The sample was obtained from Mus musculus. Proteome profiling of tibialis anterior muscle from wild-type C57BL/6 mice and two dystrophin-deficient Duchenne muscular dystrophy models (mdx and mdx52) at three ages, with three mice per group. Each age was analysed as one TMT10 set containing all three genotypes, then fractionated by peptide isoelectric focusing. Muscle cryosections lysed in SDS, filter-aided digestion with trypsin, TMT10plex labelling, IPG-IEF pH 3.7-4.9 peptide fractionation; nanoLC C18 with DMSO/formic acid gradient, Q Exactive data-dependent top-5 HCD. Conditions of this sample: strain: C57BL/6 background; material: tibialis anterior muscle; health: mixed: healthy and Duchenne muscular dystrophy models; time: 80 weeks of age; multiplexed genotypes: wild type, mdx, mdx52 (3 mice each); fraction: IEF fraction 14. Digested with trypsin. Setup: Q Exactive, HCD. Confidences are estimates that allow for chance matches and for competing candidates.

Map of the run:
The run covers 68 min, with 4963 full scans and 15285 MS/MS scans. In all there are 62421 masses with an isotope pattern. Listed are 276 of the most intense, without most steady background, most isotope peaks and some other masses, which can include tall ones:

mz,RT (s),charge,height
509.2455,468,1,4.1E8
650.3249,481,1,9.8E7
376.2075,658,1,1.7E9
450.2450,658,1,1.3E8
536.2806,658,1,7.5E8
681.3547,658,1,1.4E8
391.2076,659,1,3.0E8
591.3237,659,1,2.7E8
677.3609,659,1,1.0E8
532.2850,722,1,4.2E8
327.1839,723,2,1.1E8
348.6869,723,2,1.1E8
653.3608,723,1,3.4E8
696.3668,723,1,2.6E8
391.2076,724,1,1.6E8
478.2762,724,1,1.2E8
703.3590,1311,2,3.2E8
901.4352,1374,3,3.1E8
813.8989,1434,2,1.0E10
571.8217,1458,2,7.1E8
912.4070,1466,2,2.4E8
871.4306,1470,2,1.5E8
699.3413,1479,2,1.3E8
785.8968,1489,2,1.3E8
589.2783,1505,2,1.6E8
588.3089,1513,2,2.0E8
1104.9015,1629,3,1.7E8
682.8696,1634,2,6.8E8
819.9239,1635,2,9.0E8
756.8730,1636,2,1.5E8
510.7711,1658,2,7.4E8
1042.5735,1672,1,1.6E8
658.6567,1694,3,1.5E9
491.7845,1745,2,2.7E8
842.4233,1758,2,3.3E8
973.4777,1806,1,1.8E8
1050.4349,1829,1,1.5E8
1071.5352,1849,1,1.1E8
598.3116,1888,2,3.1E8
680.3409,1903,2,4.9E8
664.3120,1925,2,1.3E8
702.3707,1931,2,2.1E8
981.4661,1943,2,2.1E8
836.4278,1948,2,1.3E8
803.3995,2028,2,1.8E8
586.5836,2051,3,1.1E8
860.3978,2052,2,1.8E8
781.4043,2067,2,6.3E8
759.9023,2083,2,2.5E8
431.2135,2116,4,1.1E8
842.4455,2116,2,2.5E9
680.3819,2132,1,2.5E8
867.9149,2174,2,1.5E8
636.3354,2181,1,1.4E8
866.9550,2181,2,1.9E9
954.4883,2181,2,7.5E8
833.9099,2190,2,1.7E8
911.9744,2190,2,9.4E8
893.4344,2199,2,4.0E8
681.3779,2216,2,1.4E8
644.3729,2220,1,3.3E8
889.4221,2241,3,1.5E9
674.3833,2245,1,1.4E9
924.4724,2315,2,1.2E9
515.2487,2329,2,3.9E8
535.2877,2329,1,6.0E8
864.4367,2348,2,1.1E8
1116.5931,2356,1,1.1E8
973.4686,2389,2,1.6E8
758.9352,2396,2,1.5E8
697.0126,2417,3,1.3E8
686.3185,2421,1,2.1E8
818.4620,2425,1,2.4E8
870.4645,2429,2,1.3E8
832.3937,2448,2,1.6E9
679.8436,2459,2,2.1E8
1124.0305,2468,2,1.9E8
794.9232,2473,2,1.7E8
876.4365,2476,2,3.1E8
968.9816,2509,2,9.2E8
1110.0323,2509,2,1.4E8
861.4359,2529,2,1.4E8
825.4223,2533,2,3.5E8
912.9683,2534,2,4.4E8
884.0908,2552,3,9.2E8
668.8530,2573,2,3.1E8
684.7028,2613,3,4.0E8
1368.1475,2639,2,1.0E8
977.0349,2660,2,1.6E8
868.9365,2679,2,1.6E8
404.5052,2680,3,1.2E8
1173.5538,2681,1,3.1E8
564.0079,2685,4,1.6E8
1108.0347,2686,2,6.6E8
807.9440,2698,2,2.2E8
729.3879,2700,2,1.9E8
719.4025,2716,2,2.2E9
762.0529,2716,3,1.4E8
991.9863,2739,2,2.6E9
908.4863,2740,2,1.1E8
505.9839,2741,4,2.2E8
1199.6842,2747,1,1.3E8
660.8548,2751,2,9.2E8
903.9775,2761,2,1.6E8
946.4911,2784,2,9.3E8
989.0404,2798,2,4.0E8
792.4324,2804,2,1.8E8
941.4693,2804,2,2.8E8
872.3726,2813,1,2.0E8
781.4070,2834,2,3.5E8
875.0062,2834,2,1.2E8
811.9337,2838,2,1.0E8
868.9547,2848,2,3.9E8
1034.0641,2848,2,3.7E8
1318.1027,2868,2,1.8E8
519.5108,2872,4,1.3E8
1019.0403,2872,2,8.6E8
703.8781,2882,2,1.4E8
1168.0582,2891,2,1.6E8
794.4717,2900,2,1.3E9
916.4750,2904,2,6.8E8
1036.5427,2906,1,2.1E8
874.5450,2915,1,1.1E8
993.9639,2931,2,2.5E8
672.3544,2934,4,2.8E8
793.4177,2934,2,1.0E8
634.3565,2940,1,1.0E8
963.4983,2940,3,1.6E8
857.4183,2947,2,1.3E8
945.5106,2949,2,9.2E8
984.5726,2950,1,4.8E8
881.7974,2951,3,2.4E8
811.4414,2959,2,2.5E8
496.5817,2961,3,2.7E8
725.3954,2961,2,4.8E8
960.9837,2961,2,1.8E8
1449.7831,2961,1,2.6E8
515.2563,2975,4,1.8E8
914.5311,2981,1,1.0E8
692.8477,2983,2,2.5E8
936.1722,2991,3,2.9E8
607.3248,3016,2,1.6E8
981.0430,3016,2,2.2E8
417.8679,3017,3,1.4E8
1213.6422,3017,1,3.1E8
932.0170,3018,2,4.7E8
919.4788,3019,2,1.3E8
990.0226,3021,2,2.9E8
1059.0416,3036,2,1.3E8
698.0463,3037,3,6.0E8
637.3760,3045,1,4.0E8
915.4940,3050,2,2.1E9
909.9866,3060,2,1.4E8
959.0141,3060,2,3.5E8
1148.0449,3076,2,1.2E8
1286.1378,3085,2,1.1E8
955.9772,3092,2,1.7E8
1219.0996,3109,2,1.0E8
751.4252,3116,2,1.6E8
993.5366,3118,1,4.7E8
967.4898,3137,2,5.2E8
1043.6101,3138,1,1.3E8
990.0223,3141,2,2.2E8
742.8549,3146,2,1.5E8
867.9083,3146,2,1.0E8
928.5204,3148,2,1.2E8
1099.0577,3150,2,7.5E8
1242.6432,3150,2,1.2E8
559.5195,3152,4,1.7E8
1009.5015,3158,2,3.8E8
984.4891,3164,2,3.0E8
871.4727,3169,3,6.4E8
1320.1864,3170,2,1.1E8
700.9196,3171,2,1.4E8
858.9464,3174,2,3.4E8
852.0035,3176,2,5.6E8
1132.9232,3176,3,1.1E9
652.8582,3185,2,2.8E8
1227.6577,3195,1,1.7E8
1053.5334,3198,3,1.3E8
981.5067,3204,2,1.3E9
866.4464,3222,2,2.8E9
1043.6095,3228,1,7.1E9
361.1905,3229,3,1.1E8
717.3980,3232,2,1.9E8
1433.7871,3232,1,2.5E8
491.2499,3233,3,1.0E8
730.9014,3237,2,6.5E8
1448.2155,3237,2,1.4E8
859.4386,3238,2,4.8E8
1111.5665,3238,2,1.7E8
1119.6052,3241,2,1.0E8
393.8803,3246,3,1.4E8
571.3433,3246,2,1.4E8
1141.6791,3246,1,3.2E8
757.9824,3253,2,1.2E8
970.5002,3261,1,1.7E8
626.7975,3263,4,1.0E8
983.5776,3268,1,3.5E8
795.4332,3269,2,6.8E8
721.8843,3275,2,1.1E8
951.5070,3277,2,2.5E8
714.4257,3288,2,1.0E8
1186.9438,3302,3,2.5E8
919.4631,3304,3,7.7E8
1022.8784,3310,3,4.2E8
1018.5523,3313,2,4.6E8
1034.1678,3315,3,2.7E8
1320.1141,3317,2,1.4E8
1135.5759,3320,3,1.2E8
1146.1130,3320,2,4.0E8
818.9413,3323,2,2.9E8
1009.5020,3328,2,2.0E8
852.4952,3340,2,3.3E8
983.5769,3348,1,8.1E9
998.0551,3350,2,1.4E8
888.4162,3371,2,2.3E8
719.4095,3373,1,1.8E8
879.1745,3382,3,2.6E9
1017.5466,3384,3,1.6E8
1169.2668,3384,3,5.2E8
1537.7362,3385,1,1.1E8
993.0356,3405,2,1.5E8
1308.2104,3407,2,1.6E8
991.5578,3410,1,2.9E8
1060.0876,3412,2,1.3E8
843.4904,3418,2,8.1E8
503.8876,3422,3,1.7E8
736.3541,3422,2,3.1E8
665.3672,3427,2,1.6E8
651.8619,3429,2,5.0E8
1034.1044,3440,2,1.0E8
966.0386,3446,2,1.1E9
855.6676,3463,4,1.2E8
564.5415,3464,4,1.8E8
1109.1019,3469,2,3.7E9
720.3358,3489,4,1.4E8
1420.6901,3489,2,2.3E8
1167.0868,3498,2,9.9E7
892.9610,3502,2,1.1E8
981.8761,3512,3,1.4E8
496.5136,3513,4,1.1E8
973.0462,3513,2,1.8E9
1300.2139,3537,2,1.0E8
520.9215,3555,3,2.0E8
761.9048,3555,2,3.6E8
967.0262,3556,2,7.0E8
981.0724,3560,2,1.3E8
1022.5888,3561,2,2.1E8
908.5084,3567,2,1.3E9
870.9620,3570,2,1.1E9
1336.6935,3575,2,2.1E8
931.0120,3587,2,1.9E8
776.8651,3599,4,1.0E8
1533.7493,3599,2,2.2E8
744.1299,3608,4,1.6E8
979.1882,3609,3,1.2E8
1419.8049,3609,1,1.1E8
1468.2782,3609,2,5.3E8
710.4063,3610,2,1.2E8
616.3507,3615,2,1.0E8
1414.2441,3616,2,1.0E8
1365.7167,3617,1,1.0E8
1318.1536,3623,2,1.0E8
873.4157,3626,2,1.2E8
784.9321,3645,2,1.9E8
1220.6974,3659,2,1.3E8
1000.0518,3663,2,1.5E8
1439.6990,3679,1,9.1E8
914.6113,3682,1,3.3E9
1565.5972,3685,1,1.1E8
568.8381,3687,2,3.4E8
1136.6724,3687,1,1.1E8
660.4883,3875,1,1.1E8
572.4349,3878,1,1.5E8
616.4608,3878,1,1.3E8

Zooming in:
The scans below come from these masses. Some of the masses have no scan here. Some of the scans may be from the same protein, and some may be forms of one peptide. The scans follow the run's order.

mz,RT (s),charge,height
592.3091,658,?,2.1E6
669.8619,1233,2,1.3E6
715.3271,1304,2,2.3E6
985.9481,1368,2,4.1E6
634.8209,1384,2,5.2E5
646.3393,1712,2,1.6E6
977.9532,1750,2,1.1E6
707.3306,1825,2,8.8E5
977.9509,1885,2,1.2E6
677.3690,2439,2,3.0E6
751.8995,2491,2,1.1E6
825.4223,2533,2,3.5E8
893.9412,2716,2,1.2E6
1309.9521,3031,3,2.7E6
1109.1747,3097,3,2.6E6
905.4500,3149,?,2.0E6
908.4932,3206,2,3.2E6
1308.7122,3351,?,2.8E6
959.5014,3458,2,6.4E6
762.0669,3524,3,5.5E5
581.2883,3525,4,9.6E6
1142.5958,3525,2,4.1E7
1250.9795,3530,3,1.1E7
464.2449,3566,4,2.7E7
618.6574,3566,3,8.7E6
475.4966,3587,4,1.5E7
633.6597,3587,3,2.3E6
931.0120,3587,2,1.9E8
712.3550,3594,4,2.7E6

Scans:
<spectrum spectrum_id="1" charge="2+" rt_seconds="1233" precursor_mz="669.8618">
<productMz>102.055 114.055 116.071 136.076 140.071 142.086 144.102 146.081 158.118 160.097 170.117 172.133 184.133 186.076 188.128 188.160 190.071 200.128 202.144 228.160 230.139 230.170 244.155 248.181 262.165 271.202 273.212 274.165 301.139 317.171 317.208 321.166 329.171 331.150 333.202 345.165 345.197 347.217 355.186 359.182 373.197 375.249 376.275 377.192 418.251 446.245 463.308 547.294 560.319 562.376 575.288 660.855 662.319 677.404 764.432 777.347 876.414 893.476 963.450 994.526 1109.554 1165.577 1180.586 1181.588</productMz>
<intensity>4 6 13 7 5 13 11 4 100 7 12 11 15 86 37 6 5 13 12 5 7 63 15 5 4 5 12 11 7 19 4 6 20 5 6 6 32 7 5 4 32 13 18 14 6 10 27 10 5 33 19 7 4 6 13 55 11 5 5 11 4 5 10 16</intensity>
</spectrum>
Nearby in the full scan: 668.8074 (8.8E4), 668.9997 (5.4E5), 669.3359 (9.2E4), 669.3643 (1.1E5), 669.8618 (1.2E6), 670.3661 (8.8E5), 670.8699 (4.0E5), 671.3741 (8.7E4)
Best hit: [TMT6plex]-DTESDVSK[TMT6plex]
Reliability: 99%
From: Kinectin (Ktn1, Q61595)
Explained peaks: immonium E at 102.055; intact tag at 230.170; b1 at 345.197; y1 at 376.275; a2 at 418.251; b2 at 446.245; y2 at 463.308; a3 at 547.294; y3 at 562.376; b3 at 575.288; parent-H2O++ at 660.855; b4 at 662.319; y4 at 677.404; y5 at 764.432; b5 at 777.347; b6 at 876.414; y6 at 893.476; b7 at 963.450; y7 at 994.526

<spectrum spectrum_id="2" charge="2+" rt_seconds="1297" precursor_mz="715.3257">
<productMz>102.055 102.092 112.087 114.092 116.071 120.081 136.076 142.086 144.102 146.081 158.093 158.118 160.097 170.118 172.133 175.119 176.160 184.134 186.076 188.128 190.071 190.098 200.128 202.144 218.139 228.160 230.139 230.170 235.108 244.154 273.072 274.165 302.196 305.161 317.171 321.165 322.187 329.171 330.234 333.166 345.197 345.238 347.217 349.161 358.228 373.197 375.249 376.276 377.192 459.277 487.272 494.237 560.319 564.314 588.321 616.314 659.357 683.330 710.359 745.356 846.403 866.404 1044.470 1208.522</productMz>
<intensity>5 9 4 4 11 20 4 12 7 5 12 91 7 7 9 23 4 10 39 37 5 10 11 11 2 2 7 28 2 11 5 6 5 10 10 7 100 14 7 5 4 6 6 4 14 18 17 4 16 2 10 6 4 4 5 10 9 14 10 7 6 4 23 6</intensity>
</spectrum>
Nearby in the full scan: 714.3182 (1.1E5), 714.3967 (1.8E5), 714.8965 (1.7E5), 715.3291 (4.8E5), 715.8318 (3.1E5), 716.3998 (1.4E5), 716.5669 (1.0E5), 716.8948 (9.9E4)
Best hit: [TMT6plex]-QEEETM[Oxidation]DFR
Reliability: 99%
From: RAC-alpha serine/threonine-protein kinase (Akt1, P31750)
Explained peaks: immonium E at 102.055; immonium R-NH3 at 112.087; immonium F at 120.081; y1-NH3 at 158.093; y1 at 175.119; intact tag at 230.170; y2-NH3 at 305.161; y2 at 322.187; a1 at 330.234; b1 at 358.228; a2 at 459.277; b2 at 487.272; a3 at 588.321; b3 at 616.314; parent-CH4SO++ at 683.330; b4 at 745.356; b5 at 846.403; b7-CH4SO at 1044.470

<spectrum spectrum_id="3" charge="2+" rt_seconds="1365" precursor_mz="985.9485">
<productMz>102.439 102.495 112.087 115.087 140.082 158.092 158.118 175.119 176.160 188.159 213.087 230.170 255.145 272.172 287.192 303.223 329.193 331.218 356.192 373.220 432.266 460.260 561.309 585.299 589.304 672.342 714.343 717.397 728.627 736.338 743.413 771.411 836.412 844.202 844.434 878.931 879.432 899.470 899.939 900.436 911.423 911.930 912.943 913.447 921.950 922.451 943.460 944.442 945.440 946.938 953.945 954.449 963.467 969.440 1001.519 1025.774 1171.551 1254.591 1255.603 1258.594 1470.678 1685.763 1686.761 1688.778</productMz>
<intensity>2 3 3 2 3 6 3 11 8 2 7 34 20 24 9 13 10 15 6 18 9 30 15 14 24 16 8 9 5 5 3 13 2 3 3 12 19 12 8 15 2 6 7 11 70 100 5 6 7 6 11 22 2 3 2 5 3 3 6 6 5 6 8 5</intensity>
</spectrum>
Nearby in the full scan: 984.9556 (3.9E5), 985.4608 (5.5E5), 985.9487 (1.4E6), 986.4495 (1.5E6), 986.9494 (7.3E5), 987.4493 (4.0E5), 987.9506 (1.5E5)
Best hit: [TMT6plex]-TEEM[Oxidation]VQTEEM[Oxidation]ETPR
Reliability: 99%
From: BAG family molecular chaperone regulator 1 (Bag1, Q60739)
Explained peaks: immonium R-NH3 at 112.087; y1-NH3 at 158.092; y1 at 175.119; intact tag at 230.170; y2-NH3 at 255.145; y2 at 272.172; a1 at 303.223; b1 at 331.218; y3-NH3 at 356.192; y3 at 373.220; a2 at 432.266; b2 at 460.260; a3 at 561.309; y5-CH4SO at 585.299; b3 at 589.304; b4-CH4SO at 672.342; y6-CH4SO at 714.343; b4 at 736.338; b5-CH4SO at 771.411; b6-CH4SO at 899.470; parent-CH4SO++ at 953.945; parent-CH4SO++ iso1 at 954.449; b6 at 963.467; b9-CH4SO at 1258.594

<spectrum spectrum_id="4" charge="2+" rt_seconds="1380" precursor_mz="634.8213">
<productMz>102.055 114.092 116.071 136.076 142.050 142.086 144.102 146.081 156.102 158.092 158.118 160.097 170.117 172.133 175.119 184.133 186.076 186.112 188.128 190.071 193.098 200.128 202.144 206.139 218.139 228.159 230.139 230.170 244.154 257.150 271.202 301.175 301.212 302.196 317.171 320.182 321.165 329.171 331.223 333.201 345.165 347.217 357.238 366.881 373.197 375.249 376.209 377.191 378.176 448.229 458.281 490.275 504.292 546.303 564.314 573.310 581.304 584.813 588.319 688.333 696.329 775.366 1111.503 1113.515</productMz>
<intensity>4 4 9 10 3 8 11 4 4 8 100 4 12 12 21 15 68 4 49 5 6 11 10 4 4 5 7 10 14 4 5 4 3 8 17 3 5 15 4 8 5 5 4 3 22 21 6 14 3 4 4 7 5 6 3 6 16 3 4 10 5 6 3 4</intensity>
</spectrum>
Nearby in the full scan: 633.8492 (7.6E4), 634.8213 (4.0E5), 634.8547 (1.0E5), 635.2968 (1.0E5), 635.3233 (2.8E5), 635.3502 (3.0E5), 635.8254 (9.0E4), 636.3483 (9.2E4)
Best hit: [TMT6plex]-K[Succinyl]DDSVGYR
Reliability: 40%
Other candidates: anything else 60%
From: ER membrane protein complex subunit 1 (Emc1, Q8C7X2), if the peptide is right
Explained peaks: immonium Y at 136.076; y1-NH3 at 158.092; y1 at 175.119; intact tag at 230.170; y3-H2O at 377.191; y3-NH3 at 378.176; b1 at 458.281; b2 at 573.310; y5 at 581.304; b3 at 688.333; y6 at 696.329; b4 at 775.366

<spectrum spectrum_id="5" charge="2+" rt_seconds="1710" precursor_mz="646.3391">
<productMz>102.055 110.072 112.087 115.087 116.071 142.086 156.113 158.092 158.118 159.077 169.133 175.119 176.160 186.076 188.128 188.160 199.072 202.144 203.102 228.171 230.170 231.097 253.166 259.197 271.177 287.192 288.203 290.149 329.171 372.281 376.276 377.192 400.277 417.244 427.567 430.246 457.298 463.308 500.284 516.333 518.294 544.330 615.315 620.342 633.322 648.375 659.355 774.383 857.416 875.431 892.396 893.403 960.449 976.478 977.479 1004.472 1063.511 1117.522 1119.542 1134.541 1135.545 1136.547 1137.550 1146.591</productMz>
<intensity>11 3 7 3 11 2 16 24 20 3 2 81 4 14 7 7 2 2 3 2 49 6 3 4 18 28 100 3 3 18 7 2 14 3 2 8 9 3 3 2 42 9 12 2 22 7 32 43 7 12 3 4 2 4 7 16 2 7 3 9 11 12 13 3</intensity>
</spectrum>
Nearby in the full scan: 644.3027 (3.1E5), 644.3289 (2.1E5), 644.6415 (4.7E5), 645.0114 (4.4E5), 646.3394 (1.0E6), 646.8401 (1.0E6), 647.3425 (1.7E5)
Best hit: [TMT6plex]-GIGSDDTELR
Reliability: 99%
From: Protein CASP (Cux1, P70403)
Explained peaks: immonium E at 102.055; immonium R-NH3 at 112.087; y1-NH3 at 158.092; y1 at 175.119; int. TE-CO at 203.102; intact tag at 230.170; int. TE at 231.097; a1 at 259.197; y2-NH3 at 271.177; b1 at 287.192; y2 at 288.203; a2 at 372.281; b2 at 400.277; y3 at 417.244; b3 at 457.298; y4-H2O at 500.284; a4 at 516.333; y4 at 518.294; b4 at 544.330; y5-H2O at 615.315; y5 at 633.322; b5 at 659.355; b6 at 774.383; b7-H2O at 857.416; b7 at 875.431; y8 at 892.396; y8 iso1 at 893.403; a8 at 976.478; b8 at 1004.472

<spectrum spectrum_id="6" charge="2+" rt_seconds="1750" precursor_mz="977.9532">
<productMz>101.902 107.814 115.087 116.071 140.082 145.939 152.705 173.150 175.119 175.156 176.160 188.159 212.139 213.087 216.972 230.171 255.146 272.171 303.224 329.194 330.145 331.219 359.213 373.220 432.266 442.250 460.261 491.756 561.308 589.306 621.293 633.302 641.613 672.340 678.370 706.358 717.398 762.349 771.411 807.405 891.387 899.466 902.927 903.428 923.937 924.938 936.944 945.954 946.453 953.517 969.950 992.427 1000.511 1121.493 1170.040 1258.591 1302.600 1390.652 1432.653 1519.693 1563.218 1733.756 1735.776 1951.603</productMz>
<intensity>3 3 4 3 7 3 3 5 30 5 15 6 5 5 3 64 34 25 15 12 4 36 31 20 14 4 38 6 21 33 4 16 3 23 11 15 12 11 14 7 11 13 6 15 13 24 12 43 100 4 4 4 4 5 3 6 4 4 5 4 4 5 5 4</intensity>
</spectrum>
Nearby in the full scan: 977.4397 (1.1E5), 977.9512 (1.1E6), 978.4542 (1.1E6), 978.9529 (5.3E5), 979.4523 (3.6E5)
Compared with scan 3, this peptide measures about 15.99 Da lighter. Shared peaks include scan 3's b1, b2, b3, y1, y2 and y3.
Best hit: [TMT6plex]-TEEM[Oxidation]VQTEEMETPR
Reliability: 99%
From: BAG family molecular chaperone regulator 1 (Bag1, Q60739)
Explained peaks: y1 at 175.119; intact tag at 230.171; y2-NH3 at 255.146; y2 at 272.171; a1 at 303.224; b1 at 331.219; y3 at 373.220; a2 at 432.266; b2-H2O at 442.250; b2 at 460.261; a3 at 561.308; b3 at 589.306; y5 at 633.302; b4-CH4SO at 672.340; y6 at 762.349; b5-CH4SO at 771.411; y7 at 891.387; b6-CH4SO at 899.466; parent-CH4SO++ at 945.954; y8 at 992.427; b7-CH4SO at 1000.511; y11-CH4SO at 1302.600

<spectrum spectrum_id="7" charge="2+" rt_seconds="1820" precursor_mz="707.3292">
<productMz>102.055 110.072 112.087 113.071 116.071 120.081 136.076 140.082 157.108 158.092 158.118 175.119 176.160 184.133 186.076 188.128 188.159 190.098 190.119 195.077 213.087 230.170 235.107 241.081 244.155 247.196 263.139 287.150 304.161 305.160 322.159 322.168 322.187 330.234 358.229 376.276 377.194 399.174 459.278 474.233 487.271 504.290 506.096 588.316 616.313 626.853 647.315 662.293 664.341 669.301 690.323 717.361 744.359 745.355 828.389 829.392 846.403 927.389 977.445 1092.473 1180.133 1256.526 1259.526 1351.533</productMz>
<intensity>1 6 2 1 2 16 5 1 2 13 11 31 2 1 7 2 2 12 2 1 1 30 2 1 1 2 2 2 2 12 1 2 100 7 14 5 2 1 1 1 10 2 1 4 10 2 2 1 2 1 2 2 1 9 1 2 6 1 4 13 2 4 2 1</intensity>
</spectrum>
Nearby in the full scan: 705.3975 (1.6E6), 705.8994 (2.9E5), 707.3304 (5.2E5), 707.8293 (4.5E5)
Relative to scan 2, this peptide measures about 15.99 Da lighter. Recurring here: that scan's b1, b2, b3, b4, b5, y1 and y2.
Best hit: [TMT6plex]-QEEETMDFR
Reliability: 99%
From: RAC-alpha serine/threonine-protein kinase (Akt1, P31750)
Explained peaks: immonium E at 102.055; immonium R-NH3 at 112.087; immonium F at 120.081; y1-H2O at 157.108; y1-NH3 at 158.092; y1 at 175.119; intact tag at 230.170; y2-NH3 at 305.160; y2 at 322.187; a1 at 330.234; b1 at 358.229; a2 at 459.278; b2 at 487.271; a3 at 588.316; b3 at 616.313; y5 at 669.301; a4 at 717.361; b4 at 745.355; b5-H2O at 828.389; b5 at 846.403; y7 at 927.389; b6 at 977.445; b7 at 1092.473

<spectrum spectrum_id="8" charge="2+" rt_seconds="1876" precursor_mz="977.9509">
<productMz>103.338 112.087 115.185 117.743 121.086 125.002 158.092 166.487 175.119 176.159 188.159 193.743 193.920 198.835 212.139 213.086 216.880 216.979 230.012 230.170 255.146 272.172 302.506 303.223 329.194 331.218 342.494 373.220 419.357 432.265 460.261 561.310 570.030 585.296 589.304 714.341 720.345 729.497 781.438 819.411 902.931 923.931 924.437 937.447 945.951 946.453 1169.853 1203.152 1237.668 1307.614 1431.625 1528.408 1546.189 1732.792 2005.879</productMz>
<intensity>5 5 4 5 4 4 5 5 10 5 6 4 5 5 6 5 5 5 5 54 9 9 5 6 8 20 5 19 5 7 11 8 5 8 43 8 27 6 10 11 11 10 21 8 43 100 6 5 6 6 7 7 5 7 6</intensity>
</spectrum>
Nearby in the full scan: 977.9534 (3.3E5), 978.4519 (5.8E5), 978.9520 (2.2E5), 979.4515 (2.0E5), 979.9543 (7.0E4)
Same precursor as scan 6, but 2 min later. A modification may sit on another residue here, which would move the fragments between the two sites. Shared peaks include scan 6's b1, b2, b3, y1, y2 and y3.
Best hit: [TMT6plex]-TEEMVQTEEM[Oxidation]ETPR
Reliability: 99%
From: BAG family molecular chaperone regulator 1 (Bag1, Q60739)
Explained peaks: immonium R-NH3 at 112.087; y1-NH3 at 158.092; y1 at 175.119; intact tag at 230.170; y2-NH3 at 255.146; y2 at 272.172; a1 at 303.223; b1 at 331.218; y3 at 373.220; a2 at 432.265; b2 at 460.261; a3 at 561.310; y5-CH4SO at 585.296; b3 at 589.304; y6-CH4SO at 714.341; b4 at 720.345; b5 at 819.411; parent-CH4SO++ at 945.951

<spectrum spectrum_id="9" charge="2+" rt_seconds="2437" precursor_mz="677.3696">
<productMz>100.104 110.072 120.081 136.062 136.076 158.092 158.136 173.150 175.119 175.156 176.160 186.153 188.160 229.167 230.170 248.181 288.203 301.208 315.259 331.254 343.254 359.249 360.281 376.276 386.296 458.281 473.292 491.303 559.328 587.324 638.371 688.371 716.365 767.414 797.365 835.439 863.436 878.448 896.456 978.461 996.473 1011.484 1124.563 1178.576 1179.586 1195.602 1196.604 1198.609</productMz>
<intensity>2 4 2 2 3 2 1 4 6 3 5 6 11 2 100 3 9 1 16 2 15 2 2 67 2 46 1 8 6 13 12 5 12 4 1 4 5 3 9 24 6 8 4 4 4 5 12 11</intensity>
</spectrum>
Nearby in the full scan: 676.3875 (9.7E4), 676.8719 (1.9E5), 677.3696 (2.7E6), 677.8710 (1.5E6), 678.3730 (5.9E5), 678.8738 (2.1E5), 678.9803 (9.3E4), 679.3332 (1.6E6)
Best hit: [TMT6plex]-IDEEFDK[TMT6plex]
Reliability: 99%
From: Isoform Muscle of Myocyte-specific enhancer factor 2D (Mef2d, Q63943-2) (or a close relative)
Explained peaks: immonium F at 120.081; intact tag at 230.170; a1 at 315.259; b1 at 343.254; y1-NH3 at 359.249; y1 at 376.276; b2 at 458.281; y2-H2O at 473.292; y2 at 491.303; a3 at 559.328; b3 at 587.324; y3 at 638.371; a4 at 688.371; b4 at 716.365; y4 at 767.414; a5 at 835.439; b5 at 863.436; y5-H2O at 878.448; y5 at 896.456; b6 at 978.461; y6 at 1011.484

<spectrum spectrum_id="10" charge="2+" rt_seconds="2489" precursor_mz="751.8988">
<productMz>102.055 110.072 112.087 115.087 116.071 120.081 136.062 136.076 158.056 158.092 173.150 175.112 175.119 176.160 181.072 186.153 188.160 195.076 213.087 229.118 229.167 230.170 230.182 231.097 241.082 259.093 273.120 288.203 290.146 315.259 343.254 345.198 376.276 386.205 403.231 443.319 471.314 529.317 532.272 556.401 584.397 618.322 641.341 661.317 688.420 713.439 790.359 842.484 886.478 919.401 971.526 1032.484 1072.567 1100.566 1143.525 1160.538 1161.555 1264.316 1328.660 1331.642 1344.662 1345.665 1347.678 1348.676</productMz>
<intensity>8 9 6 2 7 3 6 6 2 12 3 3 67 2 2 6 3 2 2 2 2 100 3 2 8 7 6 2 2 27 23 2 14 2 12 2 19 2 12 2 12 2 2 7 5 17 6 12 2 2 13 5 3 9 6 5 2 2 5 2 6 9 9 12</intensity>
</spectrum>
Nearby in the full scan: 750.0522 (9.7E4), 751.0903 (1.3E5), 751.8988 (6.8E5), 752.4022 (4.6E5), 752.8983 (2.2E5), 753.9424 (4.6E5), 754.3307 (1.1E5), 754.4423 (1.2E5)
Best hit: [TMT6plex]-IQLEEEELDR
Reliability: 75%
Other candidates: anything else 25%
Explained peaks: immonium E at 102.055; immonium R-NH3 at 112.087; y1-NH3 at 158.092; y1 at 175.119; int. LD at 229.118; intact tag at 230.170; int. EE-CO at 231.097; int. EE-H2O at 241.082; int. EE at 259.093; y2-NH3 at 273.120; y2 at 290.146; a1 at 315.259; b1 at 343.254; y3-NH3 at 386.205; y3 at 403.231; a2 at 443.319; b2 at 471.314; y4 at 532.272; a3 at 556.401; b3 at 584.397; y5 at 661.317; b4 at 713.439; y6 at 790.359; b5 at 842.484; y7 at 919.401; b6 at 971.526; y8 at 1032.484; a7 at 1072.567; b7 at 1100.566; y9-NH3 at 1143.525; y9 at 1160.538

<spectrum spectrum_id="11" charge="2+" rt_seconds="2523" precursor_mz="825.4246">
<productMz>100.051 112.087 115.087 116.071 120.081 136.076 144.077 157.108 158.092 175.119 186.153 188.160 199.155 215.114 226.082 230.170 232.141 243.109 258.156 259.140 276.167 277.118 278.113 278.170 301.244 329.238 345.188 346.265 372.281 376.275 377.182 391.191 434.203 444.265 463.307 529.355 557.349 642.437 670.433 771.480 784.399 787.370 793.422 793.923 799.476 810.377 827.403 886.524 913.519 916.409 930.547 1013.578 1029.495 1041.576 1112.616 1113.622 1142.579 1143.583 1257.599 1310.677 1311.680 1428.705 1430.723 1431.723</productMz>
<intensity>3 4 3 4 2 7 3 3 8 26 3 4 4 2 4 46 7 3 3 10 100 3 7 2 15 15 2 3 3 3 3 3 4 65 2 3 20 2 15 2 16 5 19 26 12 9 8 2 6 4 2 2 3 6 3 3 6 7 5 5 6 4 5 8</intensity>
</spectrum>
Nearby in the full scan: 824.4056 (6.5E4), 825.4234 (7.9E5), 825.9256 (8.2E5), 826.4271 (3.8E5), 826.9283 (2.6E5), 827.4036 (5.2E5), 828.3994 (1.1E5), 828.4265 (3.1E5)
Best hit: [TMT6plex]-VDILENQAM[Oxidation]DTR
Reliability: 99%
From: Glutathione S-transferase Mu 2 (Gstm2, P15626)
Explained peaks: immonium R-NH3 at 112.087; y1-H2O at 157.108; y1-NH3 at 158.092; y1 at 175.119; int. NQ-CO at 215.114; intact tag at 230.170; int. NQ at 243.109; y2-H2O at 258.156; y2-NH3 at 259.140; y2 at 276.167; a1 at 301.244; b1 at 329.238; y3 at 391.191; b2 at 444.265; a3 at 529.355; b3 at 557.349; a4 at 642.437; b4 at 670.433; a5 at 771.480; y7-CH4SO at 787.370; parent-CH4SO++ at 793.422; parent-CH4SO++ iso1 at 793.923; b5 at 799.476; b6 at 913.519; y8-CH4SO at 916.409; a7 at 1013.578; y9-CH4SO at 1029.495; b7 at 1041.576; b8 at 1112.616; b8 iso1 at 1113.622; y10-CH4SO at 1142.579; y10-CH4SO iso1 at 1143.583; y11-CH4SO at 1257.599; b10-CH4SO at 1310.677; b10-CH4SO iso1 at 1311.680

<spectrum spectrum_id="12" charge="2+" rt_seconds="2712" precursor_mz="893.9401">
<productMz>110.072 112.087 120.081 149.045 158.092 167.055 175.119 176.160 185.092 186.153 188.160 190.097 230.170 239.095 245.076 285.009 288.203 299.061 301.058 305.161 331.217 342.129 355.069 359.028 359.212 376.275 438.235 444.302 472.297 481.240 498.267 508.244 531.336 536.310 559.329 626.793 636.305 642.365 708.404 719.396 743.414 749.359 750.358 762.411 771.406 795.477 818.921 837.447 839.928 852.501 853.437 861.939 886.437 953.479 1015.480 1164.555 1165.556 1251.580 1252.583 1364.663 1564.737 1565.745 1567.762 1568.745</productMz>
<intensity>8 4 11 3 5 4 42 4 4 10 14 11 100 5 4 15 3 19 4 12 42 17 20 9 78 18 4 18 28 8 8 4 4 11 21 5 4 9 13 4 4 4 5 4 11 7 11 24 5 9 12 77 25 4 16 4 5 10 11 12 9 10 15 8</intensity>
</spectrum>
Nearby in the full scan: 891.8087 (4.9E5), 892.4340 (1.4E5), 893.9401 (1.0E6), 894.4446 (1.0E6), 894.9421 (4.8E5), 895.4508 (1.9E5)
Best hit: [TMT6plex]-EISM[Oxidation]EDEATTLFR
Reliability: 99%
From: Ras GTPase-activating protein 1 (Rasa1, E9PYG6)
Explained peaks: immonium R-NH3 at 112.087; immonium F at 120.081; y1-NH3 at 158.092; y1 at 175.119; intact tag at 230.170; y2-NH3 at 305.161; a1 at 331.217; b1 at 359.212; a2 at 444.302; b2 at 472.297; a3 at 531.336; b3 at 559.329; b4-CH4SO at 642.365; y6 at 708.404; b5-CH4SO at 771.406; y7 at 837.447; parent-CH4SO++ at 861.939; b6-CH4SO at 886.437; b7-CH4SO at 1015.480; y10-CH4SO at 1164.555; y10-CH4SO iso1 at 1165.556; y11-CH4SO at 1251.580; y11-CH4SO iso1 at 1252.583; y12-CH4SO at 1364.663

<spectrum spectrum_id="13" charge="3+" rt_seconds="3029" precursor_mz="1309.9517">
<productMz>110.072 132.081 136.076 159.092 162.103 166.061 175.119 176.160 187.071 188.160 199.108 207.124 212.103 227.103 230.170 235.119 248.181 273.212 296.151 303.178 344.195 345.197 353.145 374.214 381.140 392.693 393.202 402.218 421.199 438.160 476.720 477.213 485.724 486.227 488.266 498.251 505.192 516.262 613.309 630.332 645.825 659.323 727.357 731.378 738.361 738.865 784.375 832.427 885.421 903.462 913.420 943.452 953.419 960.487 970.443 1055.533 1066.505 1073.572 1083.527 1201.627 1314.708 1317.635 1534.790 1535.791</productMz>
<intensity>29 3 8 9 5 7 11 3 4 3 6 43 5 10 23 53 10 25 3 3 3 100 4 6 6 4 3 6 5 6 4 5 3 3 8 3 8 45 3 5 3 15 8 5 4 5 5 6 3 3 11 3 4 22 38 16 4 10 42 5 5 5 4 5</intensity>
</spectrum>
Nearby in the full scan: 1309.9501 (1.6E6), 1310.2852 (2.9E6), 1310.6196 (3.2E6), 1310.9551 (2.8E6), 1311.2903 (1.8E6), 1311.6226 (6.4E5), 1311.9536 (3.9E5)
Best hit: [TMT6plex]-N[Deamidated]GNPNGEGLPHWPEYDEQEGYLQIGATTQQAQR
Reliability: 99%
From: Carboxylesterase 1C (Ces1c, P23953)
Explained peaks: immonium H at 110.072; immonium Y at 136.076; immonium W at 159.092; y1 at 175.119; int. GE at 187.071; int. PE-CO at 199.108; int. PH-CO at 207.124; int. NP at 212.103; int. PE at 227.103; intact tag at 230.170; int. PH at 235.119; y2 at 303.178; b1 at 345.197; y3 at 374.214; b2 at 402.218; int. PHW at 421.199; a3 at 488.266; b3-H2O at 498.251; int. PEYD at 505.192; b3 at 516.262; b4 at 613.309; y5 at 630.332; b11++ at 659.323; b5 at 727.357; y6 at 731.378; b6 at 784.375; y7 at 832.427; a7 at 885.421; y8 at 903.462; b7 at 913.420; y9-NH3 at 943.452; b8-NH3 at 953.419; y9 at 960.487; b8 at 970.443; a9 at 1055.533; b9-NH3 at 1066.505; y10 at 1073.572; b9 at 1083.527; y11 at 1201.627; y12 at 1314.708; b11 at 1317.635; y14 at 1534.790; y14 iso1 at 1535.791

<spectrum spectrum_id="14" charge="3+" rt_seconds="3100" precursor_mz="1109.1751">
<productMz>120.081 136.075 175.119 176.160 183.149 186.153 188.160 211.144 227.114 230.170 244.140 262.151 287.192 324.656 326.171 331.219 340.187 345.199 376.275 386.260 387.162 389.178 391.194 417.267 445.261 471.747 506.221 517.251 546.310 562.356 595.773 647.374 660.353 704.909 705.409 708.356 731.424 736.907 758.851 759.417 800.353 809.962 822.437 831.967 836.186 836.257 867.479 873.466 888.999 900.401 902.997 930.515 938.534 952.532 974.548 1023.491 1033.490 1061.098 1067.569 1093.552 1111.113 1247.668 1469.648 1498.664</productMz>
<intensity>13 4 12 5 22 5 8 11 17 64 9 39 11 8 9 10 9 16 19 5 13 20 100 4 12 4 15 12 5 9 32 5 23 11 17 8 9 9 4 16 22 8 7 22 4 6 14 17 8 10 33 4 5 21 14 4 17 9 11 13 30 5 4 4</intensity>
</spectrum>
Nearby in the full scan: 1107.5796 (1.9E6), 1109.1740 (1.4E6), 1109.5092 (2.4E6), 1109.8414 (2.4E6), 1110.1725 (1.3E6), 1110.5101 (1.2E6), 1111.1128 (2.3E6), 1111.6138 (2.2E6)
Best hit: [TMT6plex]-TNTNVNC[Carbamidomethyl]PIEC[Carbamidomethyl]FMPLDVQADRDDSRE
Reliability: 90%
From: Fibronectin (Fn1, P11276)
Explained peaks: immonium F at 120.081; intact tag at 230.170; int. PLD at 326.171; b1 at 331.219; int. PIE at 340.187; int. DRD at 387.162; y6++ at 389.178; y3 at 391.194; a2 at 417.267; b2 at 445.261; y4 at 506.221; b3 at 546.310; y10++ at 595.773; b4 at 660.353; a5 at 731.424; b5 at 759.417; b6 at 873.466; b7 at 1033.490; y13-NH3 at 1498.664

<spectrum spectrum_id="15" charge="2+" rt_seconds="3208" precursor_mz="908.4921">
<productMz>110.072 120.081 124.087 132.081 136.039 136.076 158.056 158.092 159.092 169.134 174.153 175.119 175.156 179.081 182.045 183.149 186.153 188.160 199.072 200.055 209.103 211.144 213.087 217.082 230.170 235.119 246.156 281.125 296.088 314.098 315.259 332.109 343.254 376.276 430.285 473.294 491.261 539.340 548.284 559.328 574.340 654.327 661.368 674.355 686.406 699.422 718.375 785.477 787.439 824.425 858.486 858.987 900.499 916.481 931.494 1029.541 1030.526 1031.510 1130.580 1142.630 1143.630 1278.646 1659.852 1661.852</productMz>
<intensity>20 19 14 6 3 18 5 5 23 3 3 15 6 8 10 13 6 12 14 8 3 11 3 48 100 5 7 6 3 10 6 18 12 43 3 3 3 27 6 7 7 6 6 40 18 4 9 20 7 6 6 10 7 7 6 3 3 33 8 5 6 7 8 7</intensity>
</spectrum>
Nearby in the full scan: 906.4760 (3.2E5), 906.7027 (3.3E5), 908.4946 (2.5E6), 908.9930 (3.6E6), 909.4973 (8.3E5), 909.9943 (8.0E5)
Best hit: [TMT6plex]-TK[Succinyl]DIEDVFYK[TMT6plex]
Reliability: 90%
From: Serine/arginine-rich splicing factor 1 (Srsf1, Q6PDM2)
Explained peaks: immonium F at 120.081; immonium Y at 136.076; intact tag at 230.170; y1 at 376.276; y2 at 539.340; b2 at 559.328; b3 at 674.355; y3 at 686.406; y4 at 785.477; b4 at 787.439; y5 at 900.499; b5 at 916.481; y6 at 1029.541; b6 at 1031.510; b7 at 1130.580; y7 at 1142.630; y7 iso1 at 1143.630

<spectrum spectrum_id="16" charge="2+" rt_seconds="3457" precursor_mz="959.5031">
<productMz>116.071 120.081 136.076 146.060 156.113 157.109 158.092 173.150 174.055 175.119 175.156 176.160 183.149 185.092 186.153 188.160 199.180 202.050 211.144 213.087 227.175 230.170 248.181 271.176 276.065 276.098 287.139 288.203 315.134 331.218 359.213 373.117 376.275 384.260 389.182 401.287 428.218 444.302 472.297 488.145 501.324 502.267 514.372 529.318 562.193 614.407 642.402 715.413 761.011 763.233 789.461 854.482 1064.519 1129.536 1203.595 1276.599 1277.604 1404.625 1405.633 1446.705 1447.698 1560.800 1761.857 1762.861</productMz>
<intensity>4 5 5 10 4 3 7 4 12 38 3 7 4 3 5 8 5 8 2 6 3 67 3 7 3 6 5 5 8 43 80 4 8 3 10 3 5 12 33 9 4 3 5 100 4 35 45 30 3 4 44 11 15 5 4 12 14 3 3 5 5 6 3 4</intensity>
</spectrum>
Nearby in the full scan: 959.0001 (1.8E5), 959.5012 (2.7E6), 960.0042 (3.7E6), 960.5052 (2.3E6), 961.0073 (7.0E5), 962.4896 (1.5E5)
Best hit: [TMT6plex]-ELGLPDC[Carbamidomethyl]DGW[Dioxidation]LLLR
Reliability: 90%
From: Connector enhancer of kinase suppressor of Ras 1 (Cnksr1, A2A9K7)
Explained peaks: y1-H2O at 157.109; y1-NH3 at 158.092; y1 at 175.119; int. LP-CO at 183.149; int. PD-CO at 185.092; int. LL-CO at 199.180; int. LP at 211.144; int. PD at 213.087; int. LL at 227.175; intact tag at 230.170; y2-NH3 at 271.176; int. DC[Carbamidomethyl] at 276.065; int. GW[Dioxidation] at 276.098; y2 at 288.203; a1 at 331.218; b1 at 359.213; int. PDC[Carbamidomethyl] at 373.117; y3-NH3 at 384.260; int. GW[Dioxidation]L at 389.182; y3 at 401.287; a2 at 444.302; b2 at 472.297; int. PDC[Carbamidomethyl]D at 488.145; a3 at 501.324; int. GW[Dioxidation]LL at 502.267; y4 at 514.372; b3 at 529.318; a4 at 614.407; b4 at 642.402; y5-NH3 at 715.413; int. PDC[Carbamidomethyl]DGW[Dioxidation] at 763.233; y6 at 789.461; b6 at 854.482; y8 at 1064.519; b8 at 1129.536; y10 at 1276.599; y10 iso1 at 1277.604; b10 at 1404.625; b10 iso1 at 1405.633; y12 at 1446.705; y12 iso1 at 1447.698

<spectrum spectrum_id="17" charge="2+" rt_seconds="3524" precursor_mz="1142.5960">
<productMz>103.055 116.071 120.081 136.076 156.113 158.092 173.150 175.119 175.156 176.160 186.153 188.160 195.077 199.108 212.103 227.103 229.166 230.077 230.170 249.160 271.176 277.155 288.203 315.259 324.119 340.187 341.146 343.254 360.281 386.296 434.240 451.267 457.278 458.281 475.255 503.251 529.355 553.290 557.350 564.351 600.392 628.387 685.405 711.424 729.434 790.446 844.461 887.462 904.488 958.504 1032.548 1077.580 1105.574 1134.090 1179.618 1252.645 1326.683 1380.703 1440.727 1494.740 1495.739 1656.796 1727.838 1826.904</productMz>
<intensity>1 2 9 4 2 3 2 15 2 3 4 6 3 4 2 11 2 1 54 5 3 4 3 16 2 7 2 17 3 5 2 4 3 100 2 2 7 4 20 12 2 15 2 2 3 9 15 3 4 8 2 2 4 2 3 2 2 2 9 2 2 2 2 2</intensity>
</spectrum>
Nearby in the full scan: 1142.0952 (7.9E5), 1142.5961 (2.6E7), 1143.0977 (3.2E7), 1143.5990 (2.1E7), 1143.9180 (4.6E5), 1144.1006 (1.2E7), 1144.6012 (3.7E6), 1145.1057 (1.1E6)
Best hit: [TMT6plex]-LDVATDNFFQNPELYIR
Reliability: 99%
From: DCN1-like protein 1 (Dcun1d1, Q9QZ73)
Explained peaks: immonium F at 120.081; immonium Y at 136.076; y1-NH3 at 158.092; y1 at 175.119; int. PE-CO at 199.108; int. NP at 212.103; int. PE at 227.103; int. DN at 230.077; intact tag at 230.170; int. LY-CO at 249.160; y2-NH3 at 271.176; int. LY at 277.155; y2 at 288.203; a1 at 315.259; int. PEL at 340.187; int. NPE at 341.146; b1 at 343.254; y3-NH3 at 434.240; y3 at 451.267; b2 at 458.281; int. PELY at 503.251; a3 at 529.355; b3 at 557.350; y4 at 564.351; a4 at 600.392; b4 at 628.387; b5-H2O at 711.424; b5 at 729.434; y6 at 790.446; b6 at 844.461; y7-NH3 at 887.462; y7 at 904.488; b7 at 958.504; y8 at 1032.548; a8 at 1077.580; b8 at 1105.574; parent-NH3++ at 1134.090; y9 at 1179.618; b9 at 1252.645; y10 at 1326.683; b10 at 1380.703; y11 at 1440.727; b11 at 1494.740; b11 iso1 at 1495.739; y13 at 1656.796; y14 at 1727.838; y15 at 1826.904

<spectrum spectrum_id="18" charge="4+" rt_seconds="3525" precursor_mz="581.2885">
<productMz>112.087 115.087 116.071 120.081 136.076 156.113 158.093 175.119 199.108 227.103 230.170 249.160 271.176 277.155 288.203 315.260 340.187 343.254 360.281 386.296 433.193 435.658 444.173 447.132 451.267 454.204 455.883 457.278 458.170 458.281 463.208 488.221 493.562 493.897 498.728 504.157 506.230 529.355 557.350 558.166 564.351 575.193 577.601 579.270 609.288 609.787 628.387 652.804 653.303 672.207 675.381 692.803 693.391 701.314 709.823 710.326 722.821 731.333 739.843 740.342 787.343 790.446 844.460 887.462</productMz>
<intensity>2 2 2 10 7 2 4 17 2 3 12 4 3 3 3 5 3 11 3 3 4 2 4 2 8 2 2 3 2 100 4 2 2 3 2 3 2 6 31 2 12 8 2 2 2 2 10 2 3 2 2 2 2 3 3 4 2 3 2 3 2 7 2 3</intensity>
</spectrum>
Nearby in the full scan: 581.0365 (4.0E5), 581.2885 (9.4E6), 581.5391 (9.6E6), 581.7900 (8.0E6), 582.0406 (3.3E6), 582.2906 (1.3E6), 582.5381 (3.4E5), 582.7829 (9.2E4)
Best hit: unassigned

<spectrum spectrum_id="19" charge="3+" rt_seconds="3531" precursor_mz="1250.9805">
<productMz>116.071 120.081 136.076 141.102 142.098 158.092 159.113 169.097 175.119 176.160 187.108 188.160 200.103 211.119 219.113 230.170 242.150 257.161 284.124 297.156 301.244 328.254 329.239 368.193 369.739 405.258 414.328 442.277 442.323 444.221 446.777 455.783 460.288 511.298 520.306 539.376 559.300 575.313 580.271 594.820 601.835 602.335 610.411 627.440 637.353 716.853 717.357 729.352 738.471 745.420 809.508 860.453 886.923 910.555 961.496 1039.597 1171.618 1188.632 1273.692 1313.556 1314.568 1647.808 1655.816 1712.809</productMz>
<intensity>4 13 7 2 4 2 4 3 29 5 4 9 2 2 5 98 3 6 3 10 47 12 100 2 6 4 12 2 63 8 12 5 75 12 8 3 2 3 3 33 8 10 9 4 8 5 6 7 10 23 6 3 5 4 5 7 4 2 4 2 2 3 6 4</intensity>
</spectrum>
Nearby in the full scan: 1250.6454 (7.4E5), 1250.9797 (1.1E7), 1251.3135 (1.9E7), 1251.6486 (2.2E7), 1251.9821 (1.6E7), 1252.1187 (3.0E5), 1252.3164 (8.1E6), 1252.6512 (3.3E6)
Best hit: [TMT6plex]-VLPAQATEYAFAFIQVPQDEDARTDAVDSVVR
Reliability: 99%
From: Staphylococcal nuclease domain-containing protein 1 (Snd1, Q78PY7)
Explained peaks: immonium F at 120.081; immonium Y at 136.076; int. PA-CO at 141.102; y1-NH3 at 158.092; int. SV-CO at 159.113; int. PA at 169.097; y1 at 175.119; int. SV at 187.108; int. AQ at 200.103; int. AF at 219.113; intact tag at 230.170; int. IQ at 242.150; y2-NH3 at 257.161; int. PAQ at 297.156; a1 at 301.244; b1 at 329.239; int. PAQA at 368.193; a2 at 414.328; y4-H2O at 442.277; b2 at 442.323; int. DART at 444.221; y4 at 460.288; b3 at 539.376; y10++ at 559.300; y5 at 575.313; y11++ at 594.820; b4 at 610.411; y13++ at 716.853; y13++ iso1 at 717.357; b5 at 738.471; y7 at 745.420; b6 at 809.508; y8 at 860.453; y16++ at 886.923; b7 at 910.555; y9 at 961.496; b8 at 1039.597; y11 at 1188.632; b10 at 1273.692

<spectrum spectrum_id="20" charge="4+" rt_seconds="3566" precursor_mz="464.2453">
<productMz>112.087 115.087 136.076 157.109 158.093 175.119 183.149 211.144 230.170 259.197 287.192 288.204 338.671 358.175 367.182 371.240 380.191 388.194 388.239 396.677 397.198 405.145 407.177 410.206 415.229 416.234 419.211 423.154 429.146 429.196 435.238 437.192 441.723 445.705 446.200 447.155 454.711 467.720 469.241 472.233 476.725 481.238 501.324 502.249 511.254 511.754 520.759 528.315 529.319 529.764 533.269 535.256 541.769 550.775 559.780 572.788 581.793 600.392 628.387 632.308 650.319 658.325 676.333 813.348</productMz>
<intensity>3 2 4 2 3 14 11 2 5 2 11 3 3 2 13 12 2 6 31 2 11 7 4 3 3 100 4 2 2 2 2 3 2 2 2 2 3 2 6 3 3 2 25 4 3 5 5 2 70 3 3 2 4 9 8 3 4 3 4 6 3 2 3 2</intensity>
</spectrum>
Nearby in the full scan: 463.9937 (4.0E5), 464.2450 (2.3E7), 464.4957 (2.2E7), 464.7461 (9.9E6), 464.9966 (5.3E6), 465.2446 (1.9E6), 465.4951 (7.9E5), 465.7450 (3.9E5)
Best hit: [TMT6plex]-GELVPLDTVLDM[Oxidation]LR + a calcium ion in place of two protons (+37.947 Da) (site open)
Reliability: 90%
From: Adenylate kinase isoenzyme 1 (Ak1, Q9R0Y5)
Explained peaks: immonium R-NH3 at 112.087; y1-H2O at 157.109; y1-NH3 at 158.093; y1 at 175.119; int. PL-CO at 183.149; int. PL at 211.144; intact tag at 230.170; a1 at 259.197; b1 at 287.192; y2 at 288.204; y3-CH4SO at 371.240; a2 at 388.239; b2 at 416.234; y3 at 435.238; a3 at 501.324; b3 at 529.319; a4 at 600.392; b4 at 628.387

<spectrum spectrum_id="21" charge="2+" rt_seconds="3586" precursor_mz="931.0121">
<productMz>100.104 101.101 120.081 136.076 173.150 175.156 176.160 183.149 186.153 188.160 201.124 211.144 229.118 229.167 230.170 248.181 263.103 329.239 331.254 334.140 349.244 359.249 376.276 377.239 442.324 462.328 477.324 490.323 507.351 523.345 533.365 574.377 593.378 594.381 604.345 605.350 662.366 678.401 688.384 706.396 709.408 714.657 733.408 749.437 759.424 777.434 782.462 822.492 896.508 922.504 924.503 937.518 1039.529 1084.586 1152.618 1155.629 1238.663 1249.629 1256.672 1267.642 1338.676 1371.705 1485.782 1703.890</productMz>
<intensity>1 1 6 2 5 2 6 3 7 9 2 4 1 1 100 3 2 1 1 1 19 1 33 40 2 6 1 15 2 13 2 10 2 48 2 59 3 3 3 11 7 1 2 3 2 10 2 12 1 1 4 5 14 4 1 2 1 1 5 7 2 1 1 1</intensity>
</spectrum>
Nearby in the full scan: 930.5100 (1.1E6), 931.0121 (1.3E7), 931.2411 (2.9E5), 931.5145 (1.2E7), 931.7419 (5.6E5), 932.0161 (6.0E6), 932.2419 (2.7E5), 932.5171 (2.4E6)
Best hit: [TMT6plex]-FLDTAFDLDAFK[TMT6plex]
Reliability: 99%
From: 2-oxoglutarate dehydrogenase complex component E1 (Ogdh, Q60597)
Explained peaks: immonium F at 120.081; int. LD-CO at 201.124; int. LD at 229.118; intact tag at 230.170; int. FD at 263.103; int. AFD at 334.140; a1 at 349.244; y1-NH3 at 359.249; y1 at 376.276; b1 at 377.239; a2 at 462.328; b2 at 490.323; y2 at 523.345; y3 at 594.381; b3 at 605.350; a4 at 678.401; b4-H2O at 688.384; b4 at 706.396; y4 at 709.408; a5 at 749.437; b5-H2O at 759.424; b5 at 777.434; y5 at 822.492; a6 at 896.508; parent-NH3++ at 922.504; b6 at 924.503; y6 at 937.518; b7 at 1039.529; y7 at 1084.586; b8 at 1152.618; y8 at 1155.629; y9-H2O at 1238.663; b9-H2O at 1249.629; y9 at 1256.672; b9 at 1267.642; b10 at 1338.676; y10 at 1371.705

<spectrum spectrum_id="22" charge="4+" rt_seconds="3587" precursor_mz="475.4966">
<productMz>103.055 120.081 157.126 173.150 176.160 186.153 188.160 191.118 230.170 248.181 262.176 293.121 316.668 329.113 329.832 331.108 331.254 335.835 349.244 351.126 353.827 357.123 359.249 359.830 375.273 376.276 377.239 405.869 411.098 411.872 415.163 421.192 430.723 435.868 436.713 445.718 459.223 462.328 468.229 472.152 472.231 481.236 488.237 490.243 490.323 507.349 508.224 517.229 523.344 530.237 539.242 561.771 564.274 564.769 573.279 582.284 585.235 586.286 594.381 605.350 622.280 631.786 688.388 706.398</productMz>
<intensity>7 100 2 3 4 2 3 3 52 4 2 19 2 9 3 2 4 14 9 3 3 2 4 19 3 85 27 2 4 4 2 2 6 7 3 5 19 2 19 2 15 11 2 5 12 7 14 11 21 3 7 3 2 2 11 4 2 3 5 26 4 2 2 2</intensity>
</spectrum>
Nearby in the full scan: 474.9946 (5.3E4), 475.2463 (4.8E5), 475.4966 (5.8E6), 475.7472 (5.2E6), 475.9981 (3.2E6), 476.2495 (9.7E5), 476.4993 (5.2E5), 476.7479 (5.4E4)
Relative to scan 21, this peptide measures about 37.95 Da heavier. The peaks in common include that scan's b1, b2, b3, b4, y1, y2 and y3.
Best hit: [TMT6plex]-FLDTAFDLDAFK[TMT6plex] with a calcium ion in place of two protons (+37.947 Da) (unlocalised)
Reliability: 90%
From: 2-oxoglutarate dehydrogenase complex component E1 (Ogdh, Q60597)
Explained peaks: immonium F at 120.081; intact tag at 230.170; y2++ at 262.176; a1 at 349.244; y1-NH3 at 359.249; y1 at 376.276; b1 at 377.239; y5++ at 430.723; a2 at 462.328; y6++ at 488.237; b2 at 490.323; y2 at 523.344; y7++ at 561.771; y3 at 594.381; b3 at 605.350; b4-H2O at 688.388; b4 at 706.398

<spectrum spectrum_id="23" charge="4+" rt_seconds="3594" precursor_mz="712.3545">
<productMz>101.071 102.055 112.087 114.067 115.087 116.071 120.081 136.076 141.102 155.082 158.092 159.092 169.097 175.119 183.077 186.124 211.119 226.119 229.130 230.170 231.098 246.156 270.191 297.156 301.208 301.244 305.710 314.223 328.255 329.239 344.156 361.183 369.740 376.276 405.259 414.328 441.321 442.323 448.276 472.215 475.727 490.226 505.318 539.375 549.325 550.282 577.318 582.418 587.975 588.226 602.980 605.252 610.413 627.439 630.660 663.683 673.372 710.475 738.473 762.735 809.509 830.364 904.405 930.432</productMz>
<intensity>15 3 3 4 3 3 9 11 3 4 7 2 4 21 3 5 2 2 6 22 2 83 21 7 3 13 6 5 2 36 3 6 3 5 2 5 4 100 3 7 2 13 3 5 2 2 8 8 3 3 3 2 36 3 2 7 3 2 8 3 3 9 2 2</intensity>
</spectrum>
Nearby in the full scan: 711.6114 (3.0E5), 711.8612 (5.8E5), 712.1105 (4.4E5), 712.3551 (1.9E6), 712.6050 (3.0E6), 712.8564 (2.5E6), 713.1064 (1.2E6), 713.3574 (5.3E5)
Best hit: unassigned

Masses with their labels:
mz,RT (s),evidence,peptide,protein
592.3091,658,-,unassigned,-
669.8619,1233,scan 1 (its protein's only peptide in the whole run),[TMT6plex]-DTESDVSK[TMT6plex],Ktn1 (rests on one peptide)
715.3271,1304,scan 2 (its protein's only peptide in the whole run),[TMT6plex]-QEEETM[Oxidation]DFR,Akt1 (rests on one peptide)
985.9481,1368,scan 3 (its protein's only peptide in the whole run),[TMT6plex]-TEEM[Oxidation]VQTEEM[Oxidation]ETPR,Bag1 (rests on one peptide)
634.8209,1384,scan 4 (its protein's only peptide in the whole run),[TMT6plex]-K[Succinyl]DDSVGYR (only a guess),"Emc1, if the peptide is right (rests on one peptide)"
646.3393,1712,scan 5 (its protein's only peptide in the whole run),[TMT6plex]-GIGSDDTELR,Cux1 (rests on one peptide)
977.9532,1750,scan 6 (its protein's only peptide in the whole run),[TMT6plex]-TEEM[Oxidation]VQTEEMETPR,Bag1 (rests on one peptide)
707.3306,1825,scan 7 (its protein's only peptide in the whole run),[TMT6plex]-QEEETMDFR,Akt1 (rests on one peptide)
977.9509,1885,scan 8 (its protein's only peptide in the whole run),[TMT6plex]-TEEMVQTEEM[Oxidation]ETPR,Bag1 (rests on one peptide)
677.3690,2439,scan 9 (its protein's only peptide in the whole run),[TMT6plex]-IDEEFDK[TMT6plex],Mef2d (or a close relative) (rests on one peptide)
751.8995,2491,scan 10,[TMT6plex]-IQLEEEELDR (uncertain),-
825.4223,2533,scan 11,[TMT6plex]-VDILENQAM[Oxidation]DTR,Gstm2
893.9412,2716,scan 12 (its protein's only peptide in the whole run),[TMT6plex]-EISM[Oxidation]EDEATTLFR,Rasa1 (rests on one peptide)
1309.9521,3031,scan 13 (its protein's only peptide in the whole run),[TMT6plex]-N[Deamidated]GNPNGEGLPHWPEYDEQEGYLQIGATTQQAQR,Ces1c (rests on one peptide)
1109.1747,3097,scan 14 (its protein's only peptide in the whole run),[TMT6plex]-TNTNVNC[Carbamidomethyl]PIEC[Carbamidomethyl]FMPLDVQADRDDSRE,Fn1 (rests on one peptide)
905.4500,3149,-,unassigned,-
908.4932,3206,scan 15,[TMT6plex]-TK[Succinyl]DIEDVFYK[TMT6plex],Srsf1
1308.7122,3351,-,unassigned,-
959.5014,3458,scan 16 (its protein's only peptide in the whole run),[TMT6plex]-ELGLPDC[Carbamidomethyl]DGW[Dioxidation]LLLR,Cnksr1 (rests on one peptide)
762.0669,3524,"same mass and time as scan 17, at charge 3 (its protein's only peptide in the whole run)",[TMT6plex]-LDVATDNFFQNPELYIR,Dcun1d1 (rests on one peptide)
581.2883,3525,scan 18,unassigned,-
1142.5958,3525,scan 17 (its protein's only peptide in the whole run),[TMT6plex]-LDVATDNFFQNPELYIR,Dcun1d1 (rests on one peptide)
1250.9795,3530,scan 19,[TMT6plex]-VLPAQATEYAFAFIQVPQDEDARTDAVDSVVR,Snd1
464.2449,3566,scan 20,"[TMT6plex]-GELVPLDTVLDM[Oxidation]LR, carrying a calcium ion in place of two protons (+37.947 Da) at an undetermined site",Ak1
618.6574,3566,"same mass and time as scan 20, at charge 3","[TMT6plex]-GELVPLDTVLDM[Oxidation]LR and a calcium ion in place of two protons (+37.947 Da), position not fixed by the fragments",Ak1
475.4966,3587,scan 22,[TMT6plex]-FLDTAFDLDAFK[TMT6plex] with a calcium ion in place of two protons (+37.947 Da) (unlocalised),Ogdh
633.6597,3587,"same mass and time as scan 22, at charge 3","[TMT6plex]-FLDTAFDLDAFK[TMT6plex] plus a calcium ion in place of two protons (+37.947 Da), site not determined",Ogdh
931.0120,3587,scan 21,[TMT6plex]-FLDTAFDLDAFK[TMT6plex],Ogdh
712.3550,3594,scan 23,unassigned,-